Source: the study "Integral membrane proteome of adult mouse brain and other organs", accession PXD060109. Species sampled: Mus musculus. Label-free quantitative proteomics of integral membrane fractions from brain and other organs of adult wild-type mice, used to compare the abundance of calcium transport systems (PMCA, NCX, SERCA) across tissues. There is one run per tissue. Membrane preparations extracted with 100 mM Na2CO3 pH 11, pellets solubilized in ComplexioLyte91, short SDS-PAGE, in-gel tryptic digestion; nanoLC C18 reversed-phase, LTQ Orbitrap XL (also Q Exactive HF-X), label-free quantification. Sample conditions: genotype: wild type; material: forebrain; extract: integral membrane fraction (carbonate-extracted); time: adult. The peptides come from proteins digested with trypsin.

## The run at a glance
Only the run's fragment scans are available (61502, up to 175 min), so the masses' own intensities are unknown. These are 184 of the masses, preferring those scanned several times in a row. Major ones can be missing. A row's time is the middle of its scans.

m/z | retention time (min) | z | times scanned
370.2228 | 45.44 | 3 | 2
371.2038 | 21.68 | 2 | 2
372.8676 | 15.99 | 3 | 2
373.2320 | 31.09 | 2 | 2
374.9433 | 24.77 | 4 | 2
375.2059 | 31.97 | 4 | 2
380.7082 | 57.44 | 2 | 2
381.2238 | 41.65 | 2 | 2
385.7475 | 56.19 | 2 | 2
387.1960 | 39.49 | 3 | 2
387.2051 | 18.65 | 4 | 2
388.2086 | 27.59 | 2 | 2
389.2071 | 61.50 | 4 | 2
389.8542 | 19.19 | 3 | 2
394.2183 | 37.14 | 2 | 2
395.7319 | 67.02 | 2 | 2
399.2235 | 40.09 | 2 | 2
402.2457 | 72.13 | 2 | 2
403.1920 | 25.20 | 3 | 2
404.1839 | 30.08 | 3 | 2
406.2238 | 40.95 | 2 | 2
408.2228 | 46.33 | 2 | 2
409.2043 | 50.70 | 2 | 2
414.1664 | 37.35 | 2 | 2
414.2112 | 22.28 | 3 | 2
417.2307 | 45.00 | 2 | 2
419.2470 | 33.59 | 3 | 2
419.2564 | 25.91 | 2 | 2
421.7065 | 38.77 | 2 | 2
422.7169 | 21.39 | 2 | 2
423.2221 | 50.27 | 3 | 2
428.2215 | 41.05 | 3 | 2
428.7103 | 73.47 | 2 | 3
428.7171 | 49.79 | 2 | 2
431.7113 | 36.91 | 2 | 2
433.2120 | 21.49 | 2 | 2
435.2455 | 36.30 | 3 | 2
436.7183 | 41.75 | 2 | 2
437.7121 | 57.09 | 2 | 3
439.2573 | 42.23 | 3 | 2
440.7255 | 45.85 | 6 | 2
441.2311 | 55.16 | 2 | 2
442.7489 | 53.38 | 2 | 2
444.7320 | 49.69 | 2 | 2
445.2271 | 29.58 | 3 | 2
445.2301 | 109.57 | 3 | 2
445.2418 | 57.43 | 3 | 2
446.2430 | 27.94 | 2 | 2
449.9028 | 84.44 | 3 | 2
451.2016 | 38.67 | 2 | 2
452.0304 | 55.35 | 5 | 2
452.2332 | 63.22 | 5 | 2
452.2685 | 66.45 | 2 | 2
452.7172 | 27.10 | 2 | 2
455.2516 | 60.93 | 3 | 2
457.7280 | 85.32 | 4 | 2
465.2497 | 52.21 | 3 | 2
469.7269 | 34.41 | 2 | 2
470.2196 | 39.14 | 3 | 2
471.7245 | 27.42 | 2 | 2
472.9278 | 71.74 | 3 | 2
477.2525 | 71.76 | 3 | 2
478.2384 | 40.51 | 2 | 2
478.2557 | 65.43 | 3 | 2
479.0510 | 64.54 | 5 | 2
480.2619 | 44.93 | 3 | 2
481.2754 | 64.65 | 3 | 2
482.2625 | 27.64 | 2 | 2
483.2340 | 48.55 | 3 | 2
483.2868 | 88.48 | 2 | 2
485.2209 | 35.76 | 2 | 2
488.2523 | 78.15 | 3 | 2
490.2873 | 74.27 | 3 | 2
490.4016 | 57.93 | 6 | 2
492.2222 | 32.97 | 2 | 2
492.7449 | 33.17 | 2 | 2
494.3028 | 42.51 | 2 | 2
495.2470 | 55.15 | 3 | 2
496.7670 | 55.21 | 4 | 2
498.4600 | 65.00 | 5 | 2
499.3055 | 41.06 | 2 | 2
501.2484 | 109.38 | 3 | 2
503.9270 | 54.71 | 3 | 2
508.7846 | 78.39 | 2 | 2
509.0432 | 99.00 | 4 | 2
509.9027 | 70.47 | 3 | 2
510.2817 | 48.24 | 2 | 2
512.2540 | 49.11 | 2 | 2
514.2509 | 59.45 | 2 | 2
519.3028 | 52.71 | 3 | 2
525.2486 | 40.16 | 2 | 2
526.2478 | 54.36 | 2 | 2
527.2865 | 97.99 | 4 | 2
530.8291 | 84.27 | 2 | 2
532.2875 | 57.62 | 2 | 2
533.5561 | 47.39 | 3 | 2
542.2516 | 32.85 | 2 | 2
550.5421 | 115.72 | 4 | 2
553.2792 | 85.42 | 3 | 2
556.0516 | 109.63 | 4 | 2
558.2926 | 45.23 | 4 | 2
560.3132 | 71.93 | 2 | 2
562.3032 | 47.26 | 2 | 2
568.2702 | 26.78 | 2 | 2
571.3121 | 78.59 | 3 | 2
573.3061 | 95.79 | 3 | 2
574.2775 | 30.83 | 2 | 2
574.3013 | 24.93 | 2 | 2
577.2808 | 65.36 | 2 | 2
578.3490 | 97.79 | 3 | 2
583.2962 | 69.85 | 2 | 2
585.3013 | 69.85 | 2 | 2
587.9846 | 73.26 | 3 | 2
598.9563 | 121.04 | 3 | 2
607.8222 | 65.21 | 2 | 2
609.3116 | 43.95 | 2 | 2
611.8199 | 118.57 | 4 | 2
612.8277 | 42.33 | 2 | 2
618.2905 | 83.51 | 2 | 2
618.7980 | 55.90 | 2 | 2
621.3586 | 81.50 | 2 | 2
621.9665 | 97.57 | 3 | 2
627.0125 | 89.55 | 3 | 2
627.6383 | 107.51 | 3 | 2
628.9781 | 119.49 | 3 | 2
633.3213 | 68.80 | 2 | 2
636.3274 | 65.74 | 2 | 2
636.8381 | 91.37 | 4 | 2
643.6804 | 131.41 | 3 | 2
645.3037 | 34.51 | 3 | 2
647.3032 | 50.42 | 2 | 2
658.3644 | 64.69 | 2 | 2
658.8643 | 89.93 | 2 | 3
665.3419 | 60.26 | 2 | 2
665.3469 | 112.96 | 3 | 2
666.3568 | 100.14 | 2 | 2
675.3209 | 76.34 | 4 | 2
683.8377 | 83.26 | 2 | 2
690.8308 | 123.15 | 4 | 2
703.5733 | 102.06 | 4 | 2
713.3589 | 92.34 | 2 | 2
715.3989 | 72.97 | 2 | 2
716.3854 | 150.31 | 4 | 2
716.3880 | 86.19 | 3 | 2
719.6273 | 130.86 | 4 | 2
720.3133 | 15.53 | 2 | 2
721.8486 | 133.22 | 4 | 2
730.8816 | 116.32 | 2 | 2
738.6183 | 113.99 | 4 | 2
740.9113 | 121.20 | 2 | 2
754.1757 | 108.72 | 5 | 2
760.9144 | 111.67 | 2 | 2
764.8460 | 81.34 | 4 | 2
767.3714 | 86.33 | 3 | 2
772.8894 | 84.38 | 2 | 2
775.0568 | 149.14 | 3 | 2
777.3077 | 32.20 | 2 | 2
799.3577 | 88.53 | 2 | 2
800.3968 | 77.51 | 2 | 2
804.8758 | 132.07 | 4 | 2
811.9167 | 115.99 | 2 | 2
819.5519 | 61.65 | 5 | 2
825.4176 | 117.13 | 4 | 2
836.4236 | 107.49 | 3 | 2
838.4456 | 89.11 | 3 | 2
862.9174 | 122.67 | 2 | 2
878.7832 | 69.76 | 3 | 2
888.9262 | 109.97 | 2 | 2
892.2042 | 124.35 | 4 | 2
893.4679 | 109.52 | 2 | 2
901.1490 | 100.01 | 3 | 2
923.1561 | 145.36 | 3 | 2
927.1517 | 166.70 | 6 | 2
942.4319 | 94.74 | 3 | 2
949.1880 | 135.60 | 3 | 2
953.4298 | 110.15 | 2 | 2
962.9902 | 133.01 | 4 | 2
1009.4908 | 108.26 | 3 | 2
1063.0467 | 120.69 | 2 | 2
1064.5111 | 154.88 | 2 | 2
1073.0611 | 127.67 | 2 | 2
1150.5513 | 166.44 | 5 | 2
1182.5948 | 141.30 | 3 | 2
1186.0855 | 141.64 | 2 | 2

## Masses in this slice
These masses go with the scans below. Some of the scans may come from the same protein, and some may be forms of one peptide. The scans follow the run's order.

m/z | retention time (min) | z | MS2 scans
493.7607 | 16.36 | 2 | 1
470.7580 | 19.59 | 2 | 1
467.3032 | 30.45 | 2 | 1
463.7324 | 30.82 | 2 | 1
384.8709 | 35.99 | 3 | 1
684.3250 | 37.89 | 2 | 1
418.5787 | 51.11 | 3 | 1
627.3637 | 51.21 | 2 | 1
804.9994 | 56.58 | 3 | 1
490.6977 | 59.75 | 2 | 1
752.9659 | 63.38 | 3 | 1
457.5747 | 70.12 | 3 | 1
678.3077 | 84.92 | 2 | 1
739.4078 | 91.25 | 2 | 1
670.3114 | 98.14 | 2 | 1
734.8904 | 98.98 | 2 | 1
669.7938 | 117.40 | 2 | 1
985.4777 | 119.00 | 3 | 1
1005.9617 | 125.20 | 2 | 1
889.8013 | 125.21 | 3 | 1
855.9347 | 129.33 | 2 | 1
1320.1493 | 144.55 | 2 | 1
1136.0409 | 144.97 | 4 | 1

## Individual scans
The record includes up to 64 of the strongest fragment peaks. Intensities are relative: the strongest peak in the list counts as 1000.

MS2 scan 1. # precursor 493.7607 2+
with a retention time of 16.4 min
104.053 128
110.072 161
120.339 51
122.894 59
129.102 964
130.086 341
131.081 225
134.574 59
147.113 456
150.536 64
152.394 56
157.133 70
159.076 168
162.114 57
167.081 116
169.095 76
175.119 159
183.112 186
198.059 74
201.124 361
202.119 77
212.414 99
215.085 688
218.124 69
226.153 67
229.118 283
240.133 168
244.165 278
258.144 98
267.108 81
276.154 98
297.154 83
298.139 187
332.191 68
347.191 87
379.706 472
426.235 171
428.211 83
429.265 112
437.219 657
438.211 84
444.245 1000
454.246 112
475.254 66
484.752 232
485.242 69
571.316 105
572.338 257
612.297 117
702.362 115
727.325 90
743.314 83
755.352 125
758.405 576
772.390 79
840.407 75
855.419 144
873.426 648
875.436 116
Putative peptide: LDGEKPAEK
Confidence: 0.99
Source protein: Ras-related protein Rab-27B (Rab27b, Q99P58)
Identified fragments: y1 at 147.113, y2 at 276.154, y3 at 347.191, y4 at 444.245, y5 at 572.338, y7 at 758.405, y7^2 at 379.706, y8 at 873.426, y8^2 at 437.219, b2 at 229.118, b8 at 840.407, y1-18 at 129.102, y1-17 at 130.086, y4-18 at 426.235, y8-18 at 855.419, y8-18^2 at 428.211, a2 at 201.124, a3 at 258.144, precursor-18^2 at 484.752, precursor-17^2 at 485.242, internal PA at 169.095, internal KP at 226.153, internal PAE at 298.139

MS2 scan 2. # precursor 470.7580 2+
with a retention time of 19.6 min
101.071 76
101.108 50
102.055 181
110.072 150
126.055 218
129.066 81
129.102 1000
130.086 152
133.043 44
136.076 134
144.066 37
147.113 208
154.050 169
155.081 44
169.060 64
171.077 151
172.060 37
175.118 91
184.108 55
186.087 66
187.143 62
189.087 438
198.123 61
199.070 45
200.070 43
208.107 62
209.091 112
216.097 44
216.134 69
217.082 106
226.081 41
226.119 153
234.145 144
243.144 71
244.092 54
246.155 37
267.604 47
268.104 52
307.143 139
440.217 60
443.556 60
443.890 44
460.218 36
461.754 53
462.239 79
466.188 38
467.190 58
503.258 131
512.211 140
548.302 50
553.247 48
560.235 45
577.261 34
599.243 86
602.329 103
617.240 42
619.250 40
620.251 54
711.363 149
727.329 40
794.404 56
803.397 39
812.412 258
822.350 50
Putative peptide: KTYNSISK
Confidence: 0.99
Source protein: Gamma-aminobutyric acid receptor subunit alpha-5 (Gabra5, Q8BHJ7)
Identified fragments: y1 at 147.113, y2 at 234.145, y5 at 548.302, y6 at 711.363, y7 at 812.412, b7 at 794.404, y1-18 at 129.102, y1-17 at 130.086, y2-18 at 216.134, b5-17 at 577.261, a1 at 101.108, precursor-18^2 at 461.754, precursor-17^2 at 462.239, immonium Y at 136.076

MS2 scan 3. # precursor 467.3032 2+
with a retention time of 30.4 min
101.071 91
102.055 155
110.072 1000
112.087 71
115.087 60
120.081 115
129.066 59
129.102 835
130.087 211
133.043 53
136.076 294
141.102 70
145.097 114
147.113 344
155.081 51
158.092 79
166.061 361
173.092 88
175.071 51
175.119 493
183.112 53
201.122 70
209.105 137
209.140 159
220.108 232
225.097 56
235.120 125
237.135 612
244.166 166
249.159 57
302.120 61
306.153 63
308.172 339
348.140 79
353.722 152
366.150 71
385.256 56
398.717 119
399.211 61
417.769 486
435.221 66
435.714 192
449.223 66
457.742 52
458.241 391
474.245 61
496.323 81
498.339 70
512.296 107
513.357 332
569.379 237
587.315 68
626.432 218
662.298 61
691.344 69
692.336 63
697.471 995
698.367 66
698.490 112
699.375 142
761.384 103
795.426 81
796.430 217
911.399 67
Putative peptide: HVAPLLRK
Confidence: 0.75
Competing matches: something unlisted (0.25)
Source protein: Molybdenum cofactor sulfurase (Mocos, Q14CH1), if the peptide is right
Identified fragments: y1 at 147.113, y5 at 626.432, y6 at 697.471, b2 at 237.135, b3 at 308.172, y1-18 at 129.102, y1-17 at 130.087, a2 at 209.140, immonium H at 110.072, immonium R-17 at 112.087

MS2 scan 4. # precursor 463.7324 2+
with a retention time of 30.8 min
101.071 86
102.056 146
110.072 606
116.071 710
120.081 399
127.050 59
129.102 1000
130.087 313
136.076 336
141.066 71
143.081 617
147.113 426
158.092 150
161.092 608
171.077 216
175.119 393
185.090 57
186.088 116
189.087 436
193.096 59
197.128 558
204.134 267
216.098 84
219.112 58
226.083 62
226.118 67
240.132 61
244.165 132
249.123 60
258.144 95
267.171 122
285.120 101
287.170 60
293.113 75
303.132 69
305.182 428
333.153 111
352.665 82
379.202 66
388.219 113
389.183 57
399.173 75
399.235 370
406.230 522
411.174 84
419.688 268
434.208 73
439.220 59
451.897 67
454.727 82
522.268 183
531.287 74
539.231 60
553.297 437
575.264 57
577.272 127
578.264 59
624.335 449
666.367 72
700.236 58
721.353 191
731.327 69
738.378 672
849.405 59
Putative peptide: STNAFTTGK
Confidence: 0.99
Source protein: Gamma-aminobutyric acid receptor subunit alpha-5 (Gabra5, Q8BHJ7)
Identified fragments: y1 at 147.113, y2 at 204.134, y3 at 305.182, y4 at 406.230, y5 at 553.297, y6 at 624.335, y7 at 738.378, b2 at 189.087, b3 at 303.132, y1-18 at 129.102, y1-17 at 130.087, y3-18 at 287.170, y4-18 at 388.219, y7-17 at 721.353, b2-18 at 171.077, b3-18 at 285.120, a2 at 161.092, precursor-18^2 at 454.727, internal NA-28 at 158.092, internal NA at 186.088, internal TN at 216.098, internal AF at 219.112, internal FT at 249.123, internal NAF at 333.153, immonium F at 120.081

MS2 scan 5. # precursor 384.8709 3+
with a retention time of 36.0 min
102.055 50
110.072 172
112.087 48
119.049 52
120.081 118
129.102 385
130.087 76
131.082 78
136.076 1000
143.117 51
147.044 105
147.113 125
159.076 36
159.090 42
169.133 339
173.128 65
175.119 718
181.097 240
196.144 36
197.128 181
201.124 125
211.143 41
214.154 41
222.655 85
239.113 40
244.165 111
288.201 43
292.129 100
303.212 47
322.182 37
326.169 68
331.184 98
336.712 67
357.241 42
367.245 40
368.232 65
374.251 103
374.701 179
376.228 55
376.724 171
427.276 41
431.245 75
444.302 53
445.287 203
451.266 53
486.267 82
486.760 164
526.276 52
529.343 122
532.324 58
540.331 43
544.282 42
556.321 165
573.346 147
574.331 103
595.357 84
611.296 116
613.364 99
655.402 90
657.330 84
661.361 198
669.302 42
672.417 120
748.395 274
Putative peptide: YQLSSEAAKR
Confidence: 0.99
Source protein: Vacuolar protein sorting-associated protein 45 (Vps45, P97390)
Identified fragments: y1 at 175.119, y2 at 303.212, y3 at 374.251, y4 at 445.287, y5 at 574.331, y6 at 661.361, y6^2 at 331.184, y7 at 748.395, y7^2 at 374.701, y8^2 at 431.245, b2 at 292.129, y4-18 at 427.276, y5-18 at 556.321, y6-18^2 at 322.182, y9-18^2 at 486.267, y9-17^2 at 486.760, internal LS-28 at 173.128, internal LS at 201.124, immonium E at 102.055, immonium R-17 at 112.087, immonium Y at 136.076

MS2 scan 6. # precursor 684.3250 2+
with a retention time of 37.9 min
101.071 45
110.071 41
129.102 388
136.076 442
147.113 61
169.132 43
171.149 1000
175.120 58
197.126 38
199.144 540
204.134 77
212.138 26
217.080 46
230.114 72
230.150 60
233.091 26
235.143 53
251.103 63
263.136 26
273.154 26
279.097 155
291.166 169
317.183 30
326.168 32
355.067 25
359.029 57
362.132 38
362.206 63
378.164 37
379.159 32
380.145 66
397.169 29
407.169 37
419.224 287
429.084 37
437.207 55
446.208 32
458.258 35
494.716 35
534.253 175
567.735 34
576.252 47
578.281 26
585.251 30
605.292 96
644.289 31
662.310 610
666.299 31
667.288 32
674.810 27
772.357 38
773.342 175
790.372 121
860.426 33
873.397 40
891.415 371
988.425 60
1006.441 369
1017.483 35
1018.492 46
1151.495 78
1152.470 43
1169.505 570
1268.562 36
Putative peptide: VVYDTQGADGASGK
Confidence: 0.99
Source protein: Ras-related protein Rab-27B (Rab27b, Q99P58)
Identified fragments: y1 at 147.113, y2 at 204.134, y3 at 291.166, y5 at 419.224, y6 at 534.253, y7 at 605.292, y8 at 662.310, y9 at 790.372, y10 at 891.415, y10^2 at 446.208, y12 at 1169.505, y12^2 at 585.251, y13 at 1268.562, b2 at 199.144, b3 at 362.206, b5 at 578.281, b10 at 1006.441, y1-18 at 129.102, y3-18 at 273.154, y9-18 at 772.357, y9-17 at 773.342, y10-18 at 873.397, y10-18^2 at 437.207, y11-18^2 at 494.716, y12-18 at 1151.495, y12-17 at 1152.470, y12-18^2 at 576.252, b10-18 at 988.425, a2 at 171.149, internal DT at 217.080, internal TQ at 230.114, internal VY-28 at 235.143, internal YD-28 at 251.103, internal VY at 263.136, internal YD at 279.097, internal YDT-18 at 362.132, internal VYD at 378.164, internal YDT at 380.145, immonium Q at 101.071, immonium Y at 136.076

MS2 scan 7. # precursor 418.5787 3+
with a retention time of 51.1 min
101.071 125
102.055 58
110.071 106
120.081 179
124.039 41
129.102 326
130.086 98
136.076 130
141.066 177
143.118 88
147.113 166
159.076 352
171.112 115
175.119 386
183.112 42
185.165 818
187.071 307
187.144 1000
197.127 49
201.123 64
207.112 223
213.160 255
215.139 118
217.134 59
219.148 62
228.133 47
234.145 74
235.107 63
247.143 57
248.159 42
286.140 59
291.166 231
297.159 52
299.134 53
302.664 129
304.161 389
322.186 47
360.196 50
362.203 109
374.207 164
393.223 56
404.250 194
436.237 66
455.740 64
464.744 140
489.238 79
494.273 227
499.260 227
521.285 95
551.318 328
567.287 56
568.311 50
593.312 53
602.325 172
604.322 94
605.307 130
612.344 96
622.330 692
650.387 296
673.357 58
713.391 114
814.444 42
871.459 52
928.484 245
Putative peptide: IVLGGTTIHNTK
Confidence: 0.99
Source protein: Vacuolar protein sorting-associated protein 45 (Vps45, P97390)
Identified fragments: y1 at 147.113, y2 at 248.159, y3 at 362.203, y4 at 499.260, y5 at 612.344, y6 at 713.391, y7 at 814.444, y8 at 871.459, y8^2 at 436.237, y9 at 928.484, y9^2 at 464.744, y10^2 at 521.285, b2 at 213.160, y1-18 at 129.102, y1-17 at 130.086, y9-18^2 at 455.740, a2 at 185.165, internal LGG at 228.133, immonium H at 110.071

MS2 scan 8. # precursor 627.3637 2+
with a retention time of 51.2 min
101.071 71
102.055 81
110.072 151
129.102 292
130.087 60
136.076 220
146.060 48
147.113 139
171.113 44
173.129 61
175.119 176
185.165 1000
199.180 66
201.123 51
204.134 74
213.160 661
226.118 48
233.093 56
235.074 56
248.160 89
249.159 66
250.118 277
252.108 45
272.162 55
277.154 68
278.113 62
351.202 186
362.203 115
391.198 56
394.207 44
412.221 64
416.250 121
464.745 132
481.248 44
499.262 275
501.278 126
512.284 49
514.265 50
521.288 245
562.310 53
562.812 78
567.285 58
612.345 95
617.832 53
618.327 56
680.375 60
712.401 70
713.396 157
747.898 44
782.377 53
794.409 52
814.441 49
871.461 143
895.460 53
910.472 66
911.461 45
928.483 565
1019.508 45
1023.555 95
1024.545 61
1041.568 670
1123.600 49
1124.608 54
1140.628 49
The same neutral mass as scan 7, at another charge and at about the same time. Shared peaks include scan 7's y4, y5, y6, y7, y8, y9, y9^2 and y10^2.
Putative peptide: IVLGGTTIHNTK
Confidence: 0.99
Source protein: Vacuolar protein sorting-associated protein 45 (Vps45, P97390)
Identified fragments: y1 at 147.113, y2 at 248.160, y3 at 362.203, y4 at 499.262, y5 at 612.345, y6 at 713.396, y7 at 814.441, y8 at 871.461, y9 at 928.483, y9^2 at 464.745, y10 at 1041.568, y10^2 at 521.288, y11 at 1140.628, b2 at 213.160, y1-18 at 129.102, y1-17 at 130.087, y4-18 at 481.248, y9-18 at 910.472, y9-17 at 911.461, y10-18 at 1023.555, y10-17 at 1024.545, y10-18^2 at 512.284, y11-17 at 1123.600, y11-17^2 at 562.310, a2 at 185.165, internal LG at 171.113, internal HN at 252.108, immonium H at 110.072, y11-17 iso1 at 1124.608

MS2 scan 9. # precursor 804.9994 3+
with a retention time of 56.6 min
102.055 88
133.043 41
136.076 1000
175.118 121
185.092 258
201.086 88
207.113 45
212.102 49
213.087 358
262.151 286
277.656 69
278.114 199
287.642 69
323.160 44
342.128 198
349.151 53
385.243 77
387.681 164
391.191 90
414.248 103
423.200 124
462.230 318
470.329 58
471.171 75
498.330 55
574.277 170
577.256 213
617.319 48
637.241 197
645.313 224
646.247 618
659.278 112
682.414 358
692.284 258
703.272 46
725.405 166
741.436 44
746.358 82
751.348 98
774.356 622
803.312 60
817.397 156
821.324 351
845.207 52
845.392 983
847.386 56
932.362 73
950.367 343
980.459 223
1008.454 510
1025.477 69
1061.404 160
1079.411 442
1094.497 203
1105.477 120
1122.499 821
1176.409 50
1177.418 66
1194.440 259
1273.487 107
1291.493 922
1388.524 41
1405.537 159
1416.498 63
Putative peptide: RASVC(+57.02)AEAYNPDEEEDDAESR
Confidence: 0.99
Source protein: cAMP-dependent protein kinase type II-beta regulatory subunit (Prkar2b, P31324)
Identified fragments: y1 at 175.118, y2 at 262.151, y3 at 391.191, y4 at 462.230, y5 at 577.256, y6 at 692.284, y7 at 821.324, y8 at 950.367, y9 at 1079.411, y10 at 1194.440, y11 at 1291.493, y11^2 at 646.247, y12 at 1405.537, y12^2 at 703.272, b4 at 414.248, b5 at 574.277, b5^2 at 287.642, b6 at 645.313, b6^2 at 323.160, b7 at 774.356, b7^2 at 387.681, b8 at 845.392, b8^2 at 423.200, b9 at 1008.454, b10 at 1122.499, y7-18 at 803.312, y8-18 at 932.362, y9-18 at 1061.404, y10-17 at 1177.418, y11-18 at 1273.487, y11-18^2 at 637.241, b10-17 at 1105.477, b12-17^2 at 659.278, a6 at 617.319, a7 at 746.358, a8 at 817.397, a9 at 980.459, a10 at 1094.497, internal PD-28 at 185.092, internal AE at 201.086, internal NP at 212.102, internal PD at 213.087, internal YN at 278.114, internal PDE at 342.128, internal AYN at 349.151, internal PDEE at 471.171, immonium E at 102.055, immonium C(cam) at 133.043, immonium Y at 136.076

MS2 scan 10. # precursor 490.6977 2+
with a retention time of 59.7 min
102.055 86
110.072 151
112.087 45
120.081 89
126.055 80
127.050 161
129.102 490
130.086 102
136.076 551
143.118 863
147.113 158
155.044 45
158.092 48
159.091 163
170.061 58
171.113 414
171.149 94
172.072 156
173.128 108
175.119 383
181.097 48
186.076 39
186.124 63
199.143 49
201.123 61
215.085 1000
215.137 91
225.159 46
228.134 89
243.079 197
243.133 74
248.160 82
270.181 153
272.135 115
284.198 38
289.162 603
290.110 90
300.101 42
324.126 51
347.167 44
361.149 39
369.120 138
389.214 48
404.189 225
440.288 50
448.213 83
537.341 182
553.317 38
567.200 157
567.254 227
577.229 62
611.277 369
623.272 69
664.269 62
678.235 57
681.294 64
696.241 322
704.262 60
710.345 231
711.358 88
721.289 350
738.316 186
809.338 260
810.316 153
Putative peptide: C(+39.99)VGNYDNR
Confidence: 0.75
Competing matches: something unlisted (0.25)
Source protein: cAMP-dependent protein kinase type II-beta regulatory subunit (Prkar2b, P31324), if the peptide is right
Identified fragments: y1 at 175.119, y2 at 289.162, y3 at 404.189, y4 at 567.254, y5 at 681.294, y6 at 738.316, b2 at 243.079, b3 at 300.101, y1-17 at 158.092, y2-17 at 272.135, y5-17 at 664.269, y6-17 at 721.289, y6-17^2 at 361.149, a2 at 215.085, immonium R-17 at 112.087, immonium Y at 136.076

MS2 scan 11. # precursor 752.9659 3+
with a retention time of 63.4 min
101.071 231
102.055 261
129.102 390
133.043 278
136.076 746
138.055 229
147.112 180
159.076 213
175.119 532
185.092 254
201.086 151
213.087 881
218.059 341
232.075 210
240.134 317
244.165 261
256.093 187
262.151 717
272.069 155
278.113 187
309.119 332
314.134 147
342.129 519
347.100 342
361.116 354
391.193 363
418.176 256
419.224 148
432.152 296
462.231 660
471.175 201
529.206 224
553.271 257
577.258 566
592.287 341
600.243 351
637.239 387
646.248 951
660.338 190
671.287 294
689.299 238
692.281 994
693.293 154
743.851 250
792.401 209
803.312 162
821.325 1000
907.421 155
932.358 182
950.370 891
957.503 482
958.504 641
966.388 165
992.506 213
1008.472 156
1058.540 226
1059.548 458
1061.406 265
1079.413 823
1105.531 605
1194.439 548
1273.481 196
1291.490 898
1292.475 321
Relative to scan 9, the neutral mass is about 156.10 Da lighter. The peaks in common include scan 9's y5, y6, y7, y8, y9, y10, y11 and y11^2. Shifted by that mass: scan 9's b5 to 418.176 (b4 here), b8 to 689.299 (b7 here).
Putative peptide: ASVC(+57.02)AEAYNPDEEEDDAESR
Confidence: 0.99
Source protein: cAMP-dependent protein kinase type II-beta regulatory subunit (Prkar2b, P31324)
Identified fragments: y1 at 175.119, y2 at 262.151, y3 at 391.193, y4 at 462.231, y5 at 577.258, y6 at 692.281, y7 at 821.325, y8 at 950.370, y9 at 1079.413, y10 at 1194.439, y11 at 1291.490, y11^2 at 646.248, b2 at 159.076, b4 at 418.176, b7 at 689.299, y7-18 at 803.312, y8-18 at 932.358, y9-18 at 1061.406, y11-18 at 1273.481, y11-18^2 at 637.239, b3-18 at 240.134, b6-18 at 600.243, b7-18 at 671.287, internal PD-28 at 185.092, internal AE at 201.086, internal PD at 213.087, internal C(+57.02)A at 232.075, internal YN at 278.113, internal PDE at 342.129, internal C(+57.02)AE at 361.116, internal C(+57.02)AEA at 432.152, internal PDEE at 471.175, immonium E at 102.055, immonium C(cam) at 133.043, immonium Y at 136.076

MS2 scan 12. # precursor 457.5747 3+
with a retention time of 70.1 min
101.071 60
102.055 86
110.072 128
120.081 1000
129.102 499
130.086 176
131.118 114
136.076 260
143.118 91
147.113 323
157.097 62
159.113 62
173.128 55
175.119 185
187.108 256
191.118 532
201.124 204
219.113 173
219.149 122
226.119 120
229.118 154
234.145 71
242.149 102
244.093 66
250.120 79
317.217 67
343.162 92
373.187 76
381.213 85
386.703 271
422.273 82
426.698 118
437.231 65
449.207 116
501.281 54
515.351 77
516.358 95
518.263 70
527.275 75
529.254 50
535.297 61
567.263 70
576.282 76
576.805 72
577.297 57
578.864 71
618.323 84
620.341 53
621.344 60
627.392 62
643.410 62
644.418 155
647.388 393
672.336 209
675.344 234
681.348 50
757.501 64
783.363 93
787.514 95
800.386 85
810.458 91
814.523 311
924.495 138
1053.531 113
Putative peptide: AFVENYPQFKK
Confidence: 0.99
Source protein: Vacuolar protein sorting-associated protein 45 (Vps45, P97390)
Identified fragments: y1 at 147.113, y3 at 422.273, y5 at 647.388, y6 at 810.458, y7 at 924.495, y8 at 1053.531, y8^2 at 527.275, y9^2 at 576.805, b2 at 219.113, y1-18 at 129.102, y1-17 at 130.086, y8-18^2 at 518.263, a2 at 191.118, internal VEN at 343.162, internal PQF at 373.187, internal PQFK at 501.281, immonium Q at 101.071, immonium E at 102.055, immonium F at 120.081, immonium Y at 136.076

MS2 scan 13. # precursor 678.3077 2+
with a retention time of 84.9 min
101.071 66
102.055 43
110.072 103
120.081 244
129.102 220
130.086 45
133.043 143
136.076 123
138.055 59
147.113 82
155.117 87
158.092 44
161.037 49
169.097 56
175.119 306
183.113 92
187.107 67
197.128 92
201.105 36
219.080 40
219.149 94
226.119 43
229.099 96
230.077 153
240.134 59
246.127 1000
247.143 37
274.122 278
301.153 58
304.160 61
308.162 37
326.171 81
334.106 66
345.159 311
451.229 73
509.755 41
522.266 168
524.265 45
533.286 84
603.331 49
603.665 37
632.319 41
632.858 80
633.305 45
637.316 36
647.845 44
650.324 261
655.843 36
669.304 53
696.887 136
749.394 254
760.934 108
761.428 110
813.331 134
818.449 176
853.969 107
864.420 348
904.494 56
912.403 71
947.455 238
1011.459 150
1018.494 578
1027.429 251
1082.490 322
Putative peptide: C(+57.02)LAM(+15.99)DVQAFER
Confidence: 0.99
Source protein: cAMP-dependent protein kinase type II-beta regulatory subunit (Prkar2b, P31324)
Identified fragments: y1 at 175.119, y2 at 304.160, y3 at 451.229, y4 at 522.266, y5 at 650.324, y6 at 749.394, y7 at 864.420, y8 at 1011.459, y9 at 1082.490, b2 at 274.122, b3 at 345.159, y1-17 at 158.092, y5-18 at 632.319, y8-64 at 947.455, y9-64 at 1018.494, a1 at 133.043, a2 at 246.127, precursor-18^2 at 669.304, internal AM(+15.99) at 219.080, internal AM(+15.99)D at 334.106, immonium Q at 101.071, immonium E at 102.055, immonium F at 120.081

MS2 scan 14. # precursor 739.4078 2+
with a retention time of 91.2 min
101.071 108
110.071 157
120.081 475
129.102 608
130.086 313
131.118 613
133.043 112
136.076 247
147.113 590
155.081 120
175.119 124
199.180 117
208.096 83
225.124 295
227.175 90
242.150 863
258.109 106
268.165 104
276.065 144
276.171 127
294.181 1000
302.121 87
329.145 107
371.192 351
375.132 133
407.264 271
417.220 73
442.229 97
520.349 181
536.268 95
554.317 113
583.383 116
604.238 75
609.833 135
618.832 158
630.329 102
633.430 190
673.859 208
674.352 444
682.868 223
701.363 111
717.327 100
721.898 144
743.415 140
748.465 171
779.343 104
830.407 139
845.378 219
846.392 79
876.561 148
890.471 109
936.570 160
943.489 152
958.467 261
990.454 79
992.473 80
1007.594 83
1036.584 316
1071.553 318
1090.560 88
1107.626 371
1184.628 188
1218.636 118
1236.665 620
Putative peptide: LQEAC(+57.02)KDILLFK
Confidence: 0.99
Source protein: cAMP-dependent protein kinase type II-beta regulatory subunit (Prkar2b, P31324) (or a close relative)
Identified fragments: y1 at 147.113, y2 at 294.181, y3 at 407.264, y4 at 520.349, y5 at 633.430, y6 at 748.465, y7 at 876.561, y8 at 1036.584, y9 at 1107.626, y9^2 at 554.317, y10 at 1236.665, y10^2 at 618.832, y11^2 at 682.868, b2 at 242.150, b3 at 371.192, b4 at 442.229, b7 at 845.378, b8 at 958.467, b9 at 1071.553, b9^2 at 536.268, b10 at 1184.628, y1-18 at 129.102, y1-17 at 130.086, y2-18 at 276.171, y10-18 at 1218.636, y10-18^2 at 609.833, y11-18^2 at 673.859, y11-17^2 at 674.352, b2-17 at 225.124, internal IL-28 at 199.180, internal IL at 227.175, internal QE at 258.109, internal QEA at 329.145, immonium Q at 101.071, immonium F at 120.081, immonium C(cam) at 133.043

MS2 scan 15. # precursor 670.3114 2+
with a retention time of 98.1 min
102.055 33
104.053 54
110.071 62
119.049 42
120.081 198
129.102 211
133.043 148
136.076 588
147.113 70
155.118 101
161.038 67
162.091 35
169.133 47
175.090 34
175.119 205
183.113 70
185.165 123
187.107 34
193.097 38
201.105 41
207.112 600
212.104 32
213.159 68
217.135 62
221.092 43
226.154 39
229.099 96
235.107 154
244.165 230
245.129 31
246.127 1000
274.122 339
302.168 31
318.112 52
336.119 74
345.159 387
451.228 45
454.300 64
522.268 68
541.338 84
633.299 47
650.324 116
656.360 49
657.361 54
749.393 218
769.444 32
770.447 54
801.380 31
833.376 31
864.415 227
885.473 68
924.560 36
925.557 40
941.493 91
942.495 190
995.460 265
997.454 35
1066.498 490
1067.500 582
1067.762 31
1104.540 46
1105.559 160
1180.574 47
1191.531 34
Against scan 13, this peptide measures about 15.99 Da lighter. Shared peaks include scan 13's b2, b3, y1, y3, y4, y5, y6 and y7. Moved by the same mass: scan 13's y8 to 995.460, y9 to 1066.498.
Putative peptide: C(+57.02)LAMDVQAFER
Confidence: 0.99
Source protein: cAMP-dependent protein kinase type II-beta regulatory subunit (Prkar2b, P31324)
Identified fragments: y1 at 175.119, y3 at 451.228, y4 at 522.268, y5 at 650.324, y6 at 749.393, y7 at 864.415, y8 at 995.460, y9 at 1066.498, b2 at 274.122, b3 at 345.159, y5-17 at 633.299, a1 at 133.043, a2 at 246.127, internal AMD at 318.112, immonium E at 102.055, immonium M at 104.053, immonium F at 120.081, y9 iso1 at 1067.500
Another precursor seems to contribute: SFYGDLDSPLPK, charge 2, m/z 669.83; its peaks: y1 at 147.113, b2 at 235.107, y2 at 244.165, y4 at 454.300, y6 at 656.360, y7 at 769.444, y9 at 941.493

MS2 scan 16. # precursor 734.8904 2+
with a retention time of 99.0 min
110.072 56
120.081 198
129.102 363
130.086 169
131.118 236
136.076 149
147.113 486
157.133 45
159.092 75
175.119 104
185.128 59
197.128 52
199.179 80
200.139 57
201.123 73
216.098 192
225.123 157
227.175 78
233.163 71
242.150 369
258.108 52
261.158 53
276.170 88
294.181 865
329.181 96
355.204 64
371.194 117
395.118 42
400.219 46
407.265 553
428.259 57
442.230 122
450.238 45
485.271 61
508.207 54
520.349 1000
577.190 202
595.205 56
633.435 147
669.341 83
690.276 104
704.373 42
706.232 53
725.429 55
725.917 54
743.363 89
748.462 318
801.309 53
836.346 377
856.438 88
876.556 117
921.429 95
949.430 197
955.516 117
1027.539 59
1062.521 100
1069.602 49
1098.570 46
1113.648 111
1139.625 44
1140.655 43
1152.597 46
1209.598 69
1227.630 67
Compared with scan 14, this peptide measures about 9.03 Da lighter. The peaks in common include scan 14's b4, y1, y2, y3, y4, y5, y6 and y7. Shifted by that mass: that scan's b7 to 836.346, b8 to 949.430, b9 to 1062.521, y10 to 1227.630.
Putative peptide: LQEAC(+47.98)KDILLFK
Confidence: 0.90
Source protein: cAMP-dependent protein kinase type II-beta regulatory subunit (Prkar2b, P31324) (or a close relative)
Identified fragments: y1 at 147.113, y2 at 294.181, y3 at 407.265, y4 at 520.349, y5 at 633.435, y6 at 748.462, y7 at 876.556, y10 at 1227.630, b2 at 242.150, b3 at 371.194, b4 at 442.230, b7 at 836.346, b8 at 949.430, b9 at 1062.521, y1-18 at 129.102, y1-17 at 130.086, y2-18 at 276.170, y11-18^2 at 669.341, b2-17 at 225.123, a8 at 921.429, internal IL-28 at 199.179, internal IL at 227.175, internal LF-28 at 233.163, internal QE at 258.108, internal LF at 261.158, internal C(+47.98)KDI at 508.207, immonium F at 120.081

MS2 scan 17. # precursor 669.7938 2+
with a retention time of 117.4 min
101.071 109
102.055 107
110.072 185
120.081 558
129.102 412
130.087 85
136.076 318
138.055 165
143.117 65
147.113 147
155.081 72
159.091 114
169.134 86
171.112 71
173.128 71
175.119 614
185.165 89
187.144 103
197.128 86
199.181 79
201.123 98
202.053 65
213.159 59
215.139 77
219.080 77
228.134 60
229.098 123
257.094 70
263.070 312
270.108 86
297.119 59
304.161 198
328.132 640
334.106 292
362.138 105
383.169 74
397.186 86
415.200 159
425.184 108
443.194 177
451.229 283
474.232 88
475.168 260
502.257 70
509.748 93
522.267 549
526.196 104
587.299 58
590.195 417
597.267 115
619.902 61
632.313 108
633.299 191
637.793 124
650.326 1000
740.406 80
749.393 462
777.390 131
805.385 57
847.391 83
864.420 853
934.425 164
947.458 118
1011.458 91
Against scan 13, the neutral mass is about 17.03 Da lighter. Shared peaks include scan 13's y1, y2, y3, y4, y5, y6, y7 and y8. Shifted by that mass: that scan's b2 to 257.094, b3 to 328.132.
Putative peptide: C(+39.99)LAM(+15.99)DVQAFER
Confidence: 0.75
Competing matches: something unlisted (0.25)
Source protein: cAMP-dependent protein kinase type II-beta regulatory subunit (Prkar2b, P31324), if the peptide is right
Identified fragments: y1 at 175.119, y2 at 304.161, y3 at 451.229, y4 at 522.267, y5 at 650.326, y6 at 749.393, y7 at 864.420, y8 at 1011.458, b2 at 257.094, b3 at 328.132, b4 at 475.168, b5 at 590.195, y5-18 at 632.313, y5-17 at 633.299, y7-17 at 847.391, y8-64 at 947.458, b5-64 at 526.196, a2 at 229.098, precursor-64^2 at 637.793, internal AM(+15.99) at 219.080, internal VQ at 228.134, internal M(+15.99)D at 263.070, internal AM(+15.99)D at 334.106, internal M(+15.99)DV at 362.138, immonium Q at 101.071, immonium E at 102.055, immonium F at 120.081

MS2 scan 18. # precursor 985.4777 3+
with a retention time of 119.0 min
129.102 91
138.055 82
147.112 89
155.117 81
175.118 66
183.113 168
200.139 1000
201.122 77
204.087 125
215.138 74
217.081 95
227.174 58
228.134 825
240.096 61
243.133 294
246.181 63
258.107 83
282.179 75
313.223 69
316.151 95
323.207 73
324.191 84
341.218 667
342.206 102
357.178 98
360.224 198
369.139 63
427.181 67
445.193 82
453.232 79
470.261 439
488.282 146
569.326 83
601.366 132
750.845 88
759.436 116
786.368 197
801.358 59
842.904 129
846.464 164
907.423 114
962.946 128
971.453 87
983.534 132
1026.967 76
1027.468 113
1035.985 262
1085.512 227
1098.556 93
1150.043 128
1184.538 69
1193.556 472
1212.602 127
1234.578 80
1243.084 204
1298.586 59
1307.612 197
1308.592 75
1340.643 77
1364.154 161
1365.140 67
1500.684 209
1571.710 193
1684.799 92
Putative peptide: NLLEVSEVEQELAC(+57.02)QNDHSSALQNVK
Confidence: 0.99
Source protein: Vacuolar protein sorting-associated protein 45 (Vps45, P97390)
Identified fragments: y1 at 147.112, y2 at 246.181, y3 at 360.224, y4 at 488.282, y5 at 601.366, y7 at 759.436, y8 at 846.464, y9 at 983.534, y10 at 1098.556, y11 at 1212.602, y12 at 1340.643, y13 at 1500.684, y13^2 at 750.845, y14 at 1571.710, y14^2 at 786.368, y15 at 1684.799, y15^2 at 842.904, y16^2 at 907.423, y17^2 at 971.453, y18^2 at 1035.985, y19^2 at 1085.512, y20^2 at 1150.043, y21^2 at 1193.556, y22^2 at 1243.084, y23^2 at 1307.612, y24^2 at 1364.154, b2 at 228.134, b3 at 341.218, b4 at 470.261, b5 at 569.326, y1-18 at 129.102, y17-17^2 at 962.946, y18-18^2 at 1026.967, y18-17^2 at 1027.468, y21-18^2 at 1184.538, y22-17^2 at 1234.578, y23-18^2 at 1298.586, b3-18 at 323.207, b3-17 at 324.191, b4-17 at 453.232, a2 at 200.139, a3 at 313.223, internal LE-28 at 215.138, internal SE at 217.081, internal LL at 227.174, internal EQ-18 at 240.096, internal LE at 243.133, internal EQ at 258.107, internal EVS at 316.151, internal VEQ at 357.178, internal EVSE at 445.193

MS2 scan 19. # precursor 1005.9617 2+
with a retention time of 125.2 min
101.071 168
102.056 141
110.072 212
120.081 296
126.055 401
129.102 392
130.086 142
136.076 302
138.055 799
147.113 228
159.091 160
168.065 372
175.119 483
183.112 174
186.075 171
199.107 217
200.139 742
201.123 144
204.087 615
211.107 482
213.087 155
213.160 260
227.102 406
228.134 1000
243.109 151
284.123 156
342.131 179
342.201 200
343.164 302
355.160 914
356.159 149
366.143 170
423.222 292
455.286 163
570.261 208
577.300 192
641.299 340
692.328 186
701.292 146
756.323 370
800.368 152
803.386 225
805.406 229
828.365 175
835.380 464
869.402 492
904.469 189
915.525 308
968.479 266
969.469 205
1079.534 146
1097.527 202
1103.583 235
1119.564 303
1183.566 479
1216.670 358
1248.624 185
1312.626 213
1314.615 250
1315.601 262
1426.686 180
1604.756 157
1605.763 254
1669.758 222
Putative peptide: NLDPEQMSQVLDAM(+15.99)FEK
Confidence: 0.99
Source protein: cAMP-dependent protein kinase type II-beta regulatory subunit (Prkar2b, P31324)
Identified fragments: y1 at 147.113, y3 at 423.222, y4 at 570.261, y5 at 641.299, y6 at 756.323, y7 at 869.402, y8 at 968.479, y10 at 1183.566, y11 at 1314.615, b2 at 228.134, b3 at 343.164, b7 at 828.365, y1-18 at 129.102, y1-17 at 130.086, y5-64 at 577.300, y6-64 at 692.328, y7-64 at 805.406, y10-64 at 1119.564, y14-64 at 1604.756, b2-17 at 211.107, a2 at 200.139, a7 at 800.368, internal DPE at 342.131, internal PEQ at 355.160, internal PEQMSQ at 701.292, immonium Q at 101.071, immonium E at 102.056, immonium F at 120.081, y14-64 iso1 at 1605.763

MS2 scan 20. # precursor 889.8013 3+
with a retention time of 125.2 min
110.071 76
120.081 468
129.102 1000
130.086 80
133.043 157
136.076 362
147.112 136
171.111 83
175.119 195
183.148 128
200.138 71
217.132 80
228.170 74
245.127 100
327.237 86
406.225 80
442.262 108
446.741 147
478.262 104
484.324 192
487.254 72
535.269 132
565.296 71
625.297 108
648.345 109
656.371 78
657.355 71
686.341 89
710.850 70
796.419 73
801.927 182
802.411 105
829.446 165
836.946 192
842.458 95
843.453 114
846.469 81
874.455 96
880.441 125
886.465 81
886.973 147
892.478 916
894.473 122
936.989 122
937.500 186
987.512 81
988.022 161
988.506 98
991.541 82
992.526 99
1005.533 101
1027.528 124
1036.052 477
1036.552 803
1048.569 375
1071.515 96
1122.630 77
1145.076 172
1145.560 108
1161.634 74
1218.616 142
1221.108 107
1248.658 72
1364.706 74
Putative peptide: KVVDNTTAKEFADSLGVPFLETSAK
Confidence: 0.99
Source protein: Ras-related protein Rab-1B (Rab1b, Q9D1G1)
Identified fragments: y1 at 147.112, y4 at 406.225, y5 at 535.269, y6 at 648.345, y8 at 892.478, y8^2 at 446.741, y9 at 991.541, y10 at 1048.569, y11 at 1161.634, y12 at 1248.658, b2 at 228.170, b3 at 327.237, b4 at 442.262, b6 at 657.355, b8 at 829.446, b18^2 at 936.989, y1-18 at 129.102, y1-17 at 130.086, y2-18 at 200.138, y8-18 at 874.455, internal PFLE at 487.254, immonium F at 120.081

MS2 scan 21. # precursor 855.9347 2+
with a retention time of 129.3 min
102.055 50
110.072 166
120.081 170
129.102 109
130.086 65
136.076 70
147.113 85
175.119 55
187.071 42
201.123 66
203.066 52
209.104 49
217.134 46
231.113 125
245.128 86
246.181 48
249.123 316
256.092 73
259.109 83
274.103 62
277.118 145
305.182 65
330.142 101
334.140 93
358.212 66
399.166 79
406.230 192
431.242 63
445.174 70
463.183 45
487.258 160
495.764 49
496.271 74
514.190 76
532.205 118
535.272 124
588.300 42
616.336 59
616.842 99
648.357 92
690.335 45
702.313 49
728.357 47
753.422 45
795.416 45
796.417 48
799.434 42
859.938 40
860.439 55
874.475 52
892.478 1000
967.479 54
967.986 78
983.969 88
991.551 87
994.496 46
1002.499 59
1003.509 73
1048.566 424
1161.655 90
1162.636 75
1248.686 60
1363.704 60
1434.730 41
Relative to scan 20, this peptide measures about 956.53 Da lighter. Shared peaks include that scan's y4, y5, y6, y8, y9, y10, y11 and y12.
Putative peptide: EFADSLGVPFLETSAK
Confidence: 0.99
Source protein: Ras-related protein Rab-1B (Rab1b, Q9D1G1)
Identified fragments: y1 at 147.113, y3 at 305.182, y4 at 406.230, y5 at 535.272, y6 at 648.357, y7 at 795.416, y8 at 892.478, y9 at 991.551, y9^2 at 496.271, y10 at 1048.566, y11 at 1161.655, y12 at 1248.686, y13 at 1363.704, y14 at 1434.730, b2 at 277.118, b4 at 463.183, y1-18 at 129.102, y1-17 at 130.086, y2-17 at 201.123, y8-18 at 874.475, y12-17^2 at 616.336, b2-18 at 259.109, b3-18 at 330.142, b4-18 at 445.174, b5-18 at 532.205, b7-18 at 702.313, a1 at 102.055, a2 at 249.123, internal AD at 187.071, internal DS at 203.066, internal PF-28 at 217.134, internal PF at 245.128, internal ADS-18 at 256.092, internal ADS at 274.103, internal FAD at 334.140, internal PFL at 358.212, internal PFLE at 487.258, internal PFLET at 588.300, immonium F at 120.081

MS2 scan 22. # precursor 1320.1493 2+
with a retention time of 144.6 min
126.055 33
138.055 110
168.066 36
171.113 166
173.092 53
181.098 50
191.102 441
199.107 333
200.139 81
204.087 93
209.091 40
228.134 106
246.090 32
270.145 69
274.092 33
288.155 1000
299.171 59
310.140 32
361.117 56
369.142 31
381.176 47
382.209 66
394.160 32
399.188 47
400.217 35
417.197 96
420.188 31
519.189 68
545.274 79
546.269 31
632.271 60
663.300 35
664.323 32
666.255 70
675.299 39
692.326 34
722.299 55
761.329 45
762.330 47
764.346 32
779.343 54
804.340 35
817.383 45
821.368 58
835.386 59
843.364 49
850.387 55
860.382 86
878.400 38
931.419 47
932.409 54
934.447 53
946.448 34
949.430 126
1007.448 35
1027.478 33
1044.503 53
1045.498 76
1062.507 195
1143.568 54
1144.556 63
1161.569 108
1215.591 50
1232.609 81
Putative peptide: NIATYEEQLVALFGTNMDIVEPTA
Confidence: 0.99
Source protein: cAMP-dependent protein kinase type II-beta regulatory subunit (Prkar2b, P31324)
Identified fragments: y2 at 191.102, y3 at 288.155, y4 at 417.197, b2 at 228.134, b3 at 299.171, b4 at 400.217, b6 at 692.326, b7 at 821.368, b8 at 949.430, b9 at 1062.507, b10 at 1161.569, b11 at 1232.609, y2-18 at 173.092, y3-18 at 270.145, y4-18 at 399.188, b4-18 at 382.209, b5-18 at 545.274, b6-17 at 675.299, b7-17 at 804.340, b8-18 at 931.419, b9-18 at 1044.503, b10-18 at 1143.568, b10-17 at 1144.556, b11-17 at 1215.591, a2 at 200.139, internal VA at 171.113, internal PT-18 at 181.098, internal PT at 199.107, internal NM at 246.090, internal NMD at 361.117, internal TYE at 394.160, internal FGTN at 420.188

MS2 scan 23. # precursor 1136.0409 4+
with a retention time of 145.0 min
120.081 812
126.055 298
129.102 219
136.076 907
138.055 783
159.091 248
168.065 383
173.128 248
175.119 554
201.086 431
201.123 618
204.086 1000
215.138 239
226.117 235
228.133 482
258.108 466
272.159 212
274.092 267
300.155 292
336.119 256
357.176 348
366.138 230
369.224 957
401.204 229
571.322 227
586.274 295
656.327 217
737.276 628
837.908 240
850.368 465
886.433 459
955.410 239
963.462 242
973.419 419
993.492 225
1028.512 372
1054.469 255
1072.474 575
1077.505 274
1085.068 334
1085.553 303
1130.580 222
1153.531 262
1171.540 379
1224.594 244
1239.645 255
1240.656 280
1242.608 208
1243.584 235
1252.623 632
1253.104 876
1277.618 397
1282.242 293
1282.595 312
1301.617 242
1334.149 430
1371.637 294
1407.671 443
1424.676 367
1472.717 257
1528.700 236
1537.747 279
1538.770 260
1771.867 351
Putative peptide: SLAEADEQEVVAEVQEFYGDYIAVNPHLFSLNILGC(+57.02)C(+57.02)QGR
Confidence: 0.99
Source protein: Vacuolar protein sorting-associated protein 45 (Vps45, P97390)
Identified fragments: y1 at 175.119, y6 at 737.276, y7 at 850.368, y8 at 963.462, y9 at 1077.505, y11 at 1277.618, y12 at 1424.676, y13 at 1537.747, y14^2 at 837.908, y15 at 1771.867, y15^2 at 886.433, y18^2 at 1028.512, y19^2 at 1085.068, y22^2 at 1252.623, y23^2 at 1334.149, y24^2 at 1407.671, b2 at 201.123, b3 at 272.159, b4 at 401.204, b9 at 973.419, b10 at 1072.474, b11 at 1171.540, b12 at 1242.608, b13 at 1371.637, y22-18^2 at 1243.584, b9-18 at 955.410, b10-18 at 1054.469, b11-18 at 1153.531, b12-18 at 1224.594, a2 at 173.128, internal AE at 201.086, internal VQ at 228.133, internal EQ at 258.108, internal VAE at 300.155, internal YGD at 336.119, internal QEV at 357.176, immonium F at 120.081, immonium Y at 136.076

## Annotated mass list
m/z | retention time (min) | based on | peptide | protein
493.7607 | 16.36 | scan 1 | LDGEKPAEK | Rab27b
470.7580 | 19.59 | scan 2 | KTYNSISK | Gabra5
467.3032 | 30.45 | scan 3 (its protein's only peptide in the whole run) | HVAPLLRK (uncertain) | Mocos, if the peptide is right (rests on one peptide)
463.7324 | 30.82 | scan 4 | STNAFTTGK | Gabra5
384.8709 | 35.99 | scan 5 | YQLSSEAAKR | Vps45
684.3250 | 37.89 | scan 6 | VVYDTQGADGASGK | Rab27b
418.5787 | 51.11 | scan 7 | IVLGGTTIHNTK | Vps45
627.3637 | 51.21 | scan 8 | IVLGGTTIHNTK | Vps45
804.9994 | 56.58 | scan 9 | RASVC(+57.02)AEAYNPDEEEDDAESR | Prkar2b
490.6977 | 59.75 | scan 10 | C(+39.99)VGNYDNR (uncertain) | Prkar2b, if the peptide is right
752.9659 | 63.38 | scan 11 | ASVC(+57.02)AEAYNPDEEEDDAESR | Prkar2b
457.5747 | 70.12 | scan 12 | AFVENYPQFKK | Vps45
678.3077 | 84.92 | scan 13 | C(+57.02)LAM(+15.99)DVQAFER | Prkar2b
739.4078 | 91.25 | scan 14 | LQEAC(+57.02)KDILLFK | Prkar2b (or a close relative)
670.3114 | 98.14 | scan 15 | C(+57.02)LAMDVQAFER | Prkar2b
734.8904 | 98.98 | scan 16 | LQEAC(+47.98)KDILLFK | Prkar2b (or a close relative)
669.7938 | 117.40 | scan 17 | C(+39.99)LAM(+15.99)DVQAFER (uncertain) | Prkar2b, if the peptide is right
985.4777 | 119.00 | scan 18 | NLLEVSEVEQELAC(+57.02)QNDHSSALQNVK | Vps45
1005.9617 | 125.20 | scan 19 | NLDPEQMSQVLDAM(+15.99)FEK | Prkar2b
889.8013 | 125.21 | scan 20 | KVVDNTTAKEFADSLGVPFLETSAK | Rab1b
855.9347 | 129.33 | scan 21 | EFADSLGVPFLETSAK | Rab1b
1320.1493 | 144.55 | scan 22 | NIATYEEQLVALFGTNMDIVEPTA | Prkar2b
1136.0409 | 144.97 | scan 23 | SLAEADEQEVVAEVQEFYGDYIAVNPHLFSLNILGC(+57.02)C(+57.02)QGR | Vps45

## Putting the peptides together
- Scans 1 and 6: 2 peptides of Ras-related protein Rab-27B (Rab27b, Q99P58). These scans cover residues 51-64 and 206-214 of its 218 residues.
- Scans 2 and 4: 2 peptides of Gamma-aminobutyric acid receptor subunit alpha-5 (Gabra5, Q8BHJ7). These scans cover residues 374-382 and 418-425 of its 463 residues.
- Scans 5, 7, 8, 12, 18 and 23: 5 peptides of Vacuolar protein sorting-associated protein 45 (Vps45, P97390). These scans cover residues 109-148, 177-186, 313-323, 346-371 and 530-541 of its 570 residues.
- Scans 9, 11, 13, 14, 15, 16, 19 and 22: 6 peptides of cAMP-dependent protein kinase type II-beta regulatory subunit (Prkar2b, P31324). These scans cover residues 110-130, 143-171, 371-381 and 393-416 of its 416 residues. 1 of the peptides could also come from a close relative. Scans 10 and 17 may belong here too.
- Scans 20 and 21: 2 peptides of Ras-related protein Rab-1B (Rab1b, Q9D1G1). These scans cover residues 129-153 of its 201 residues.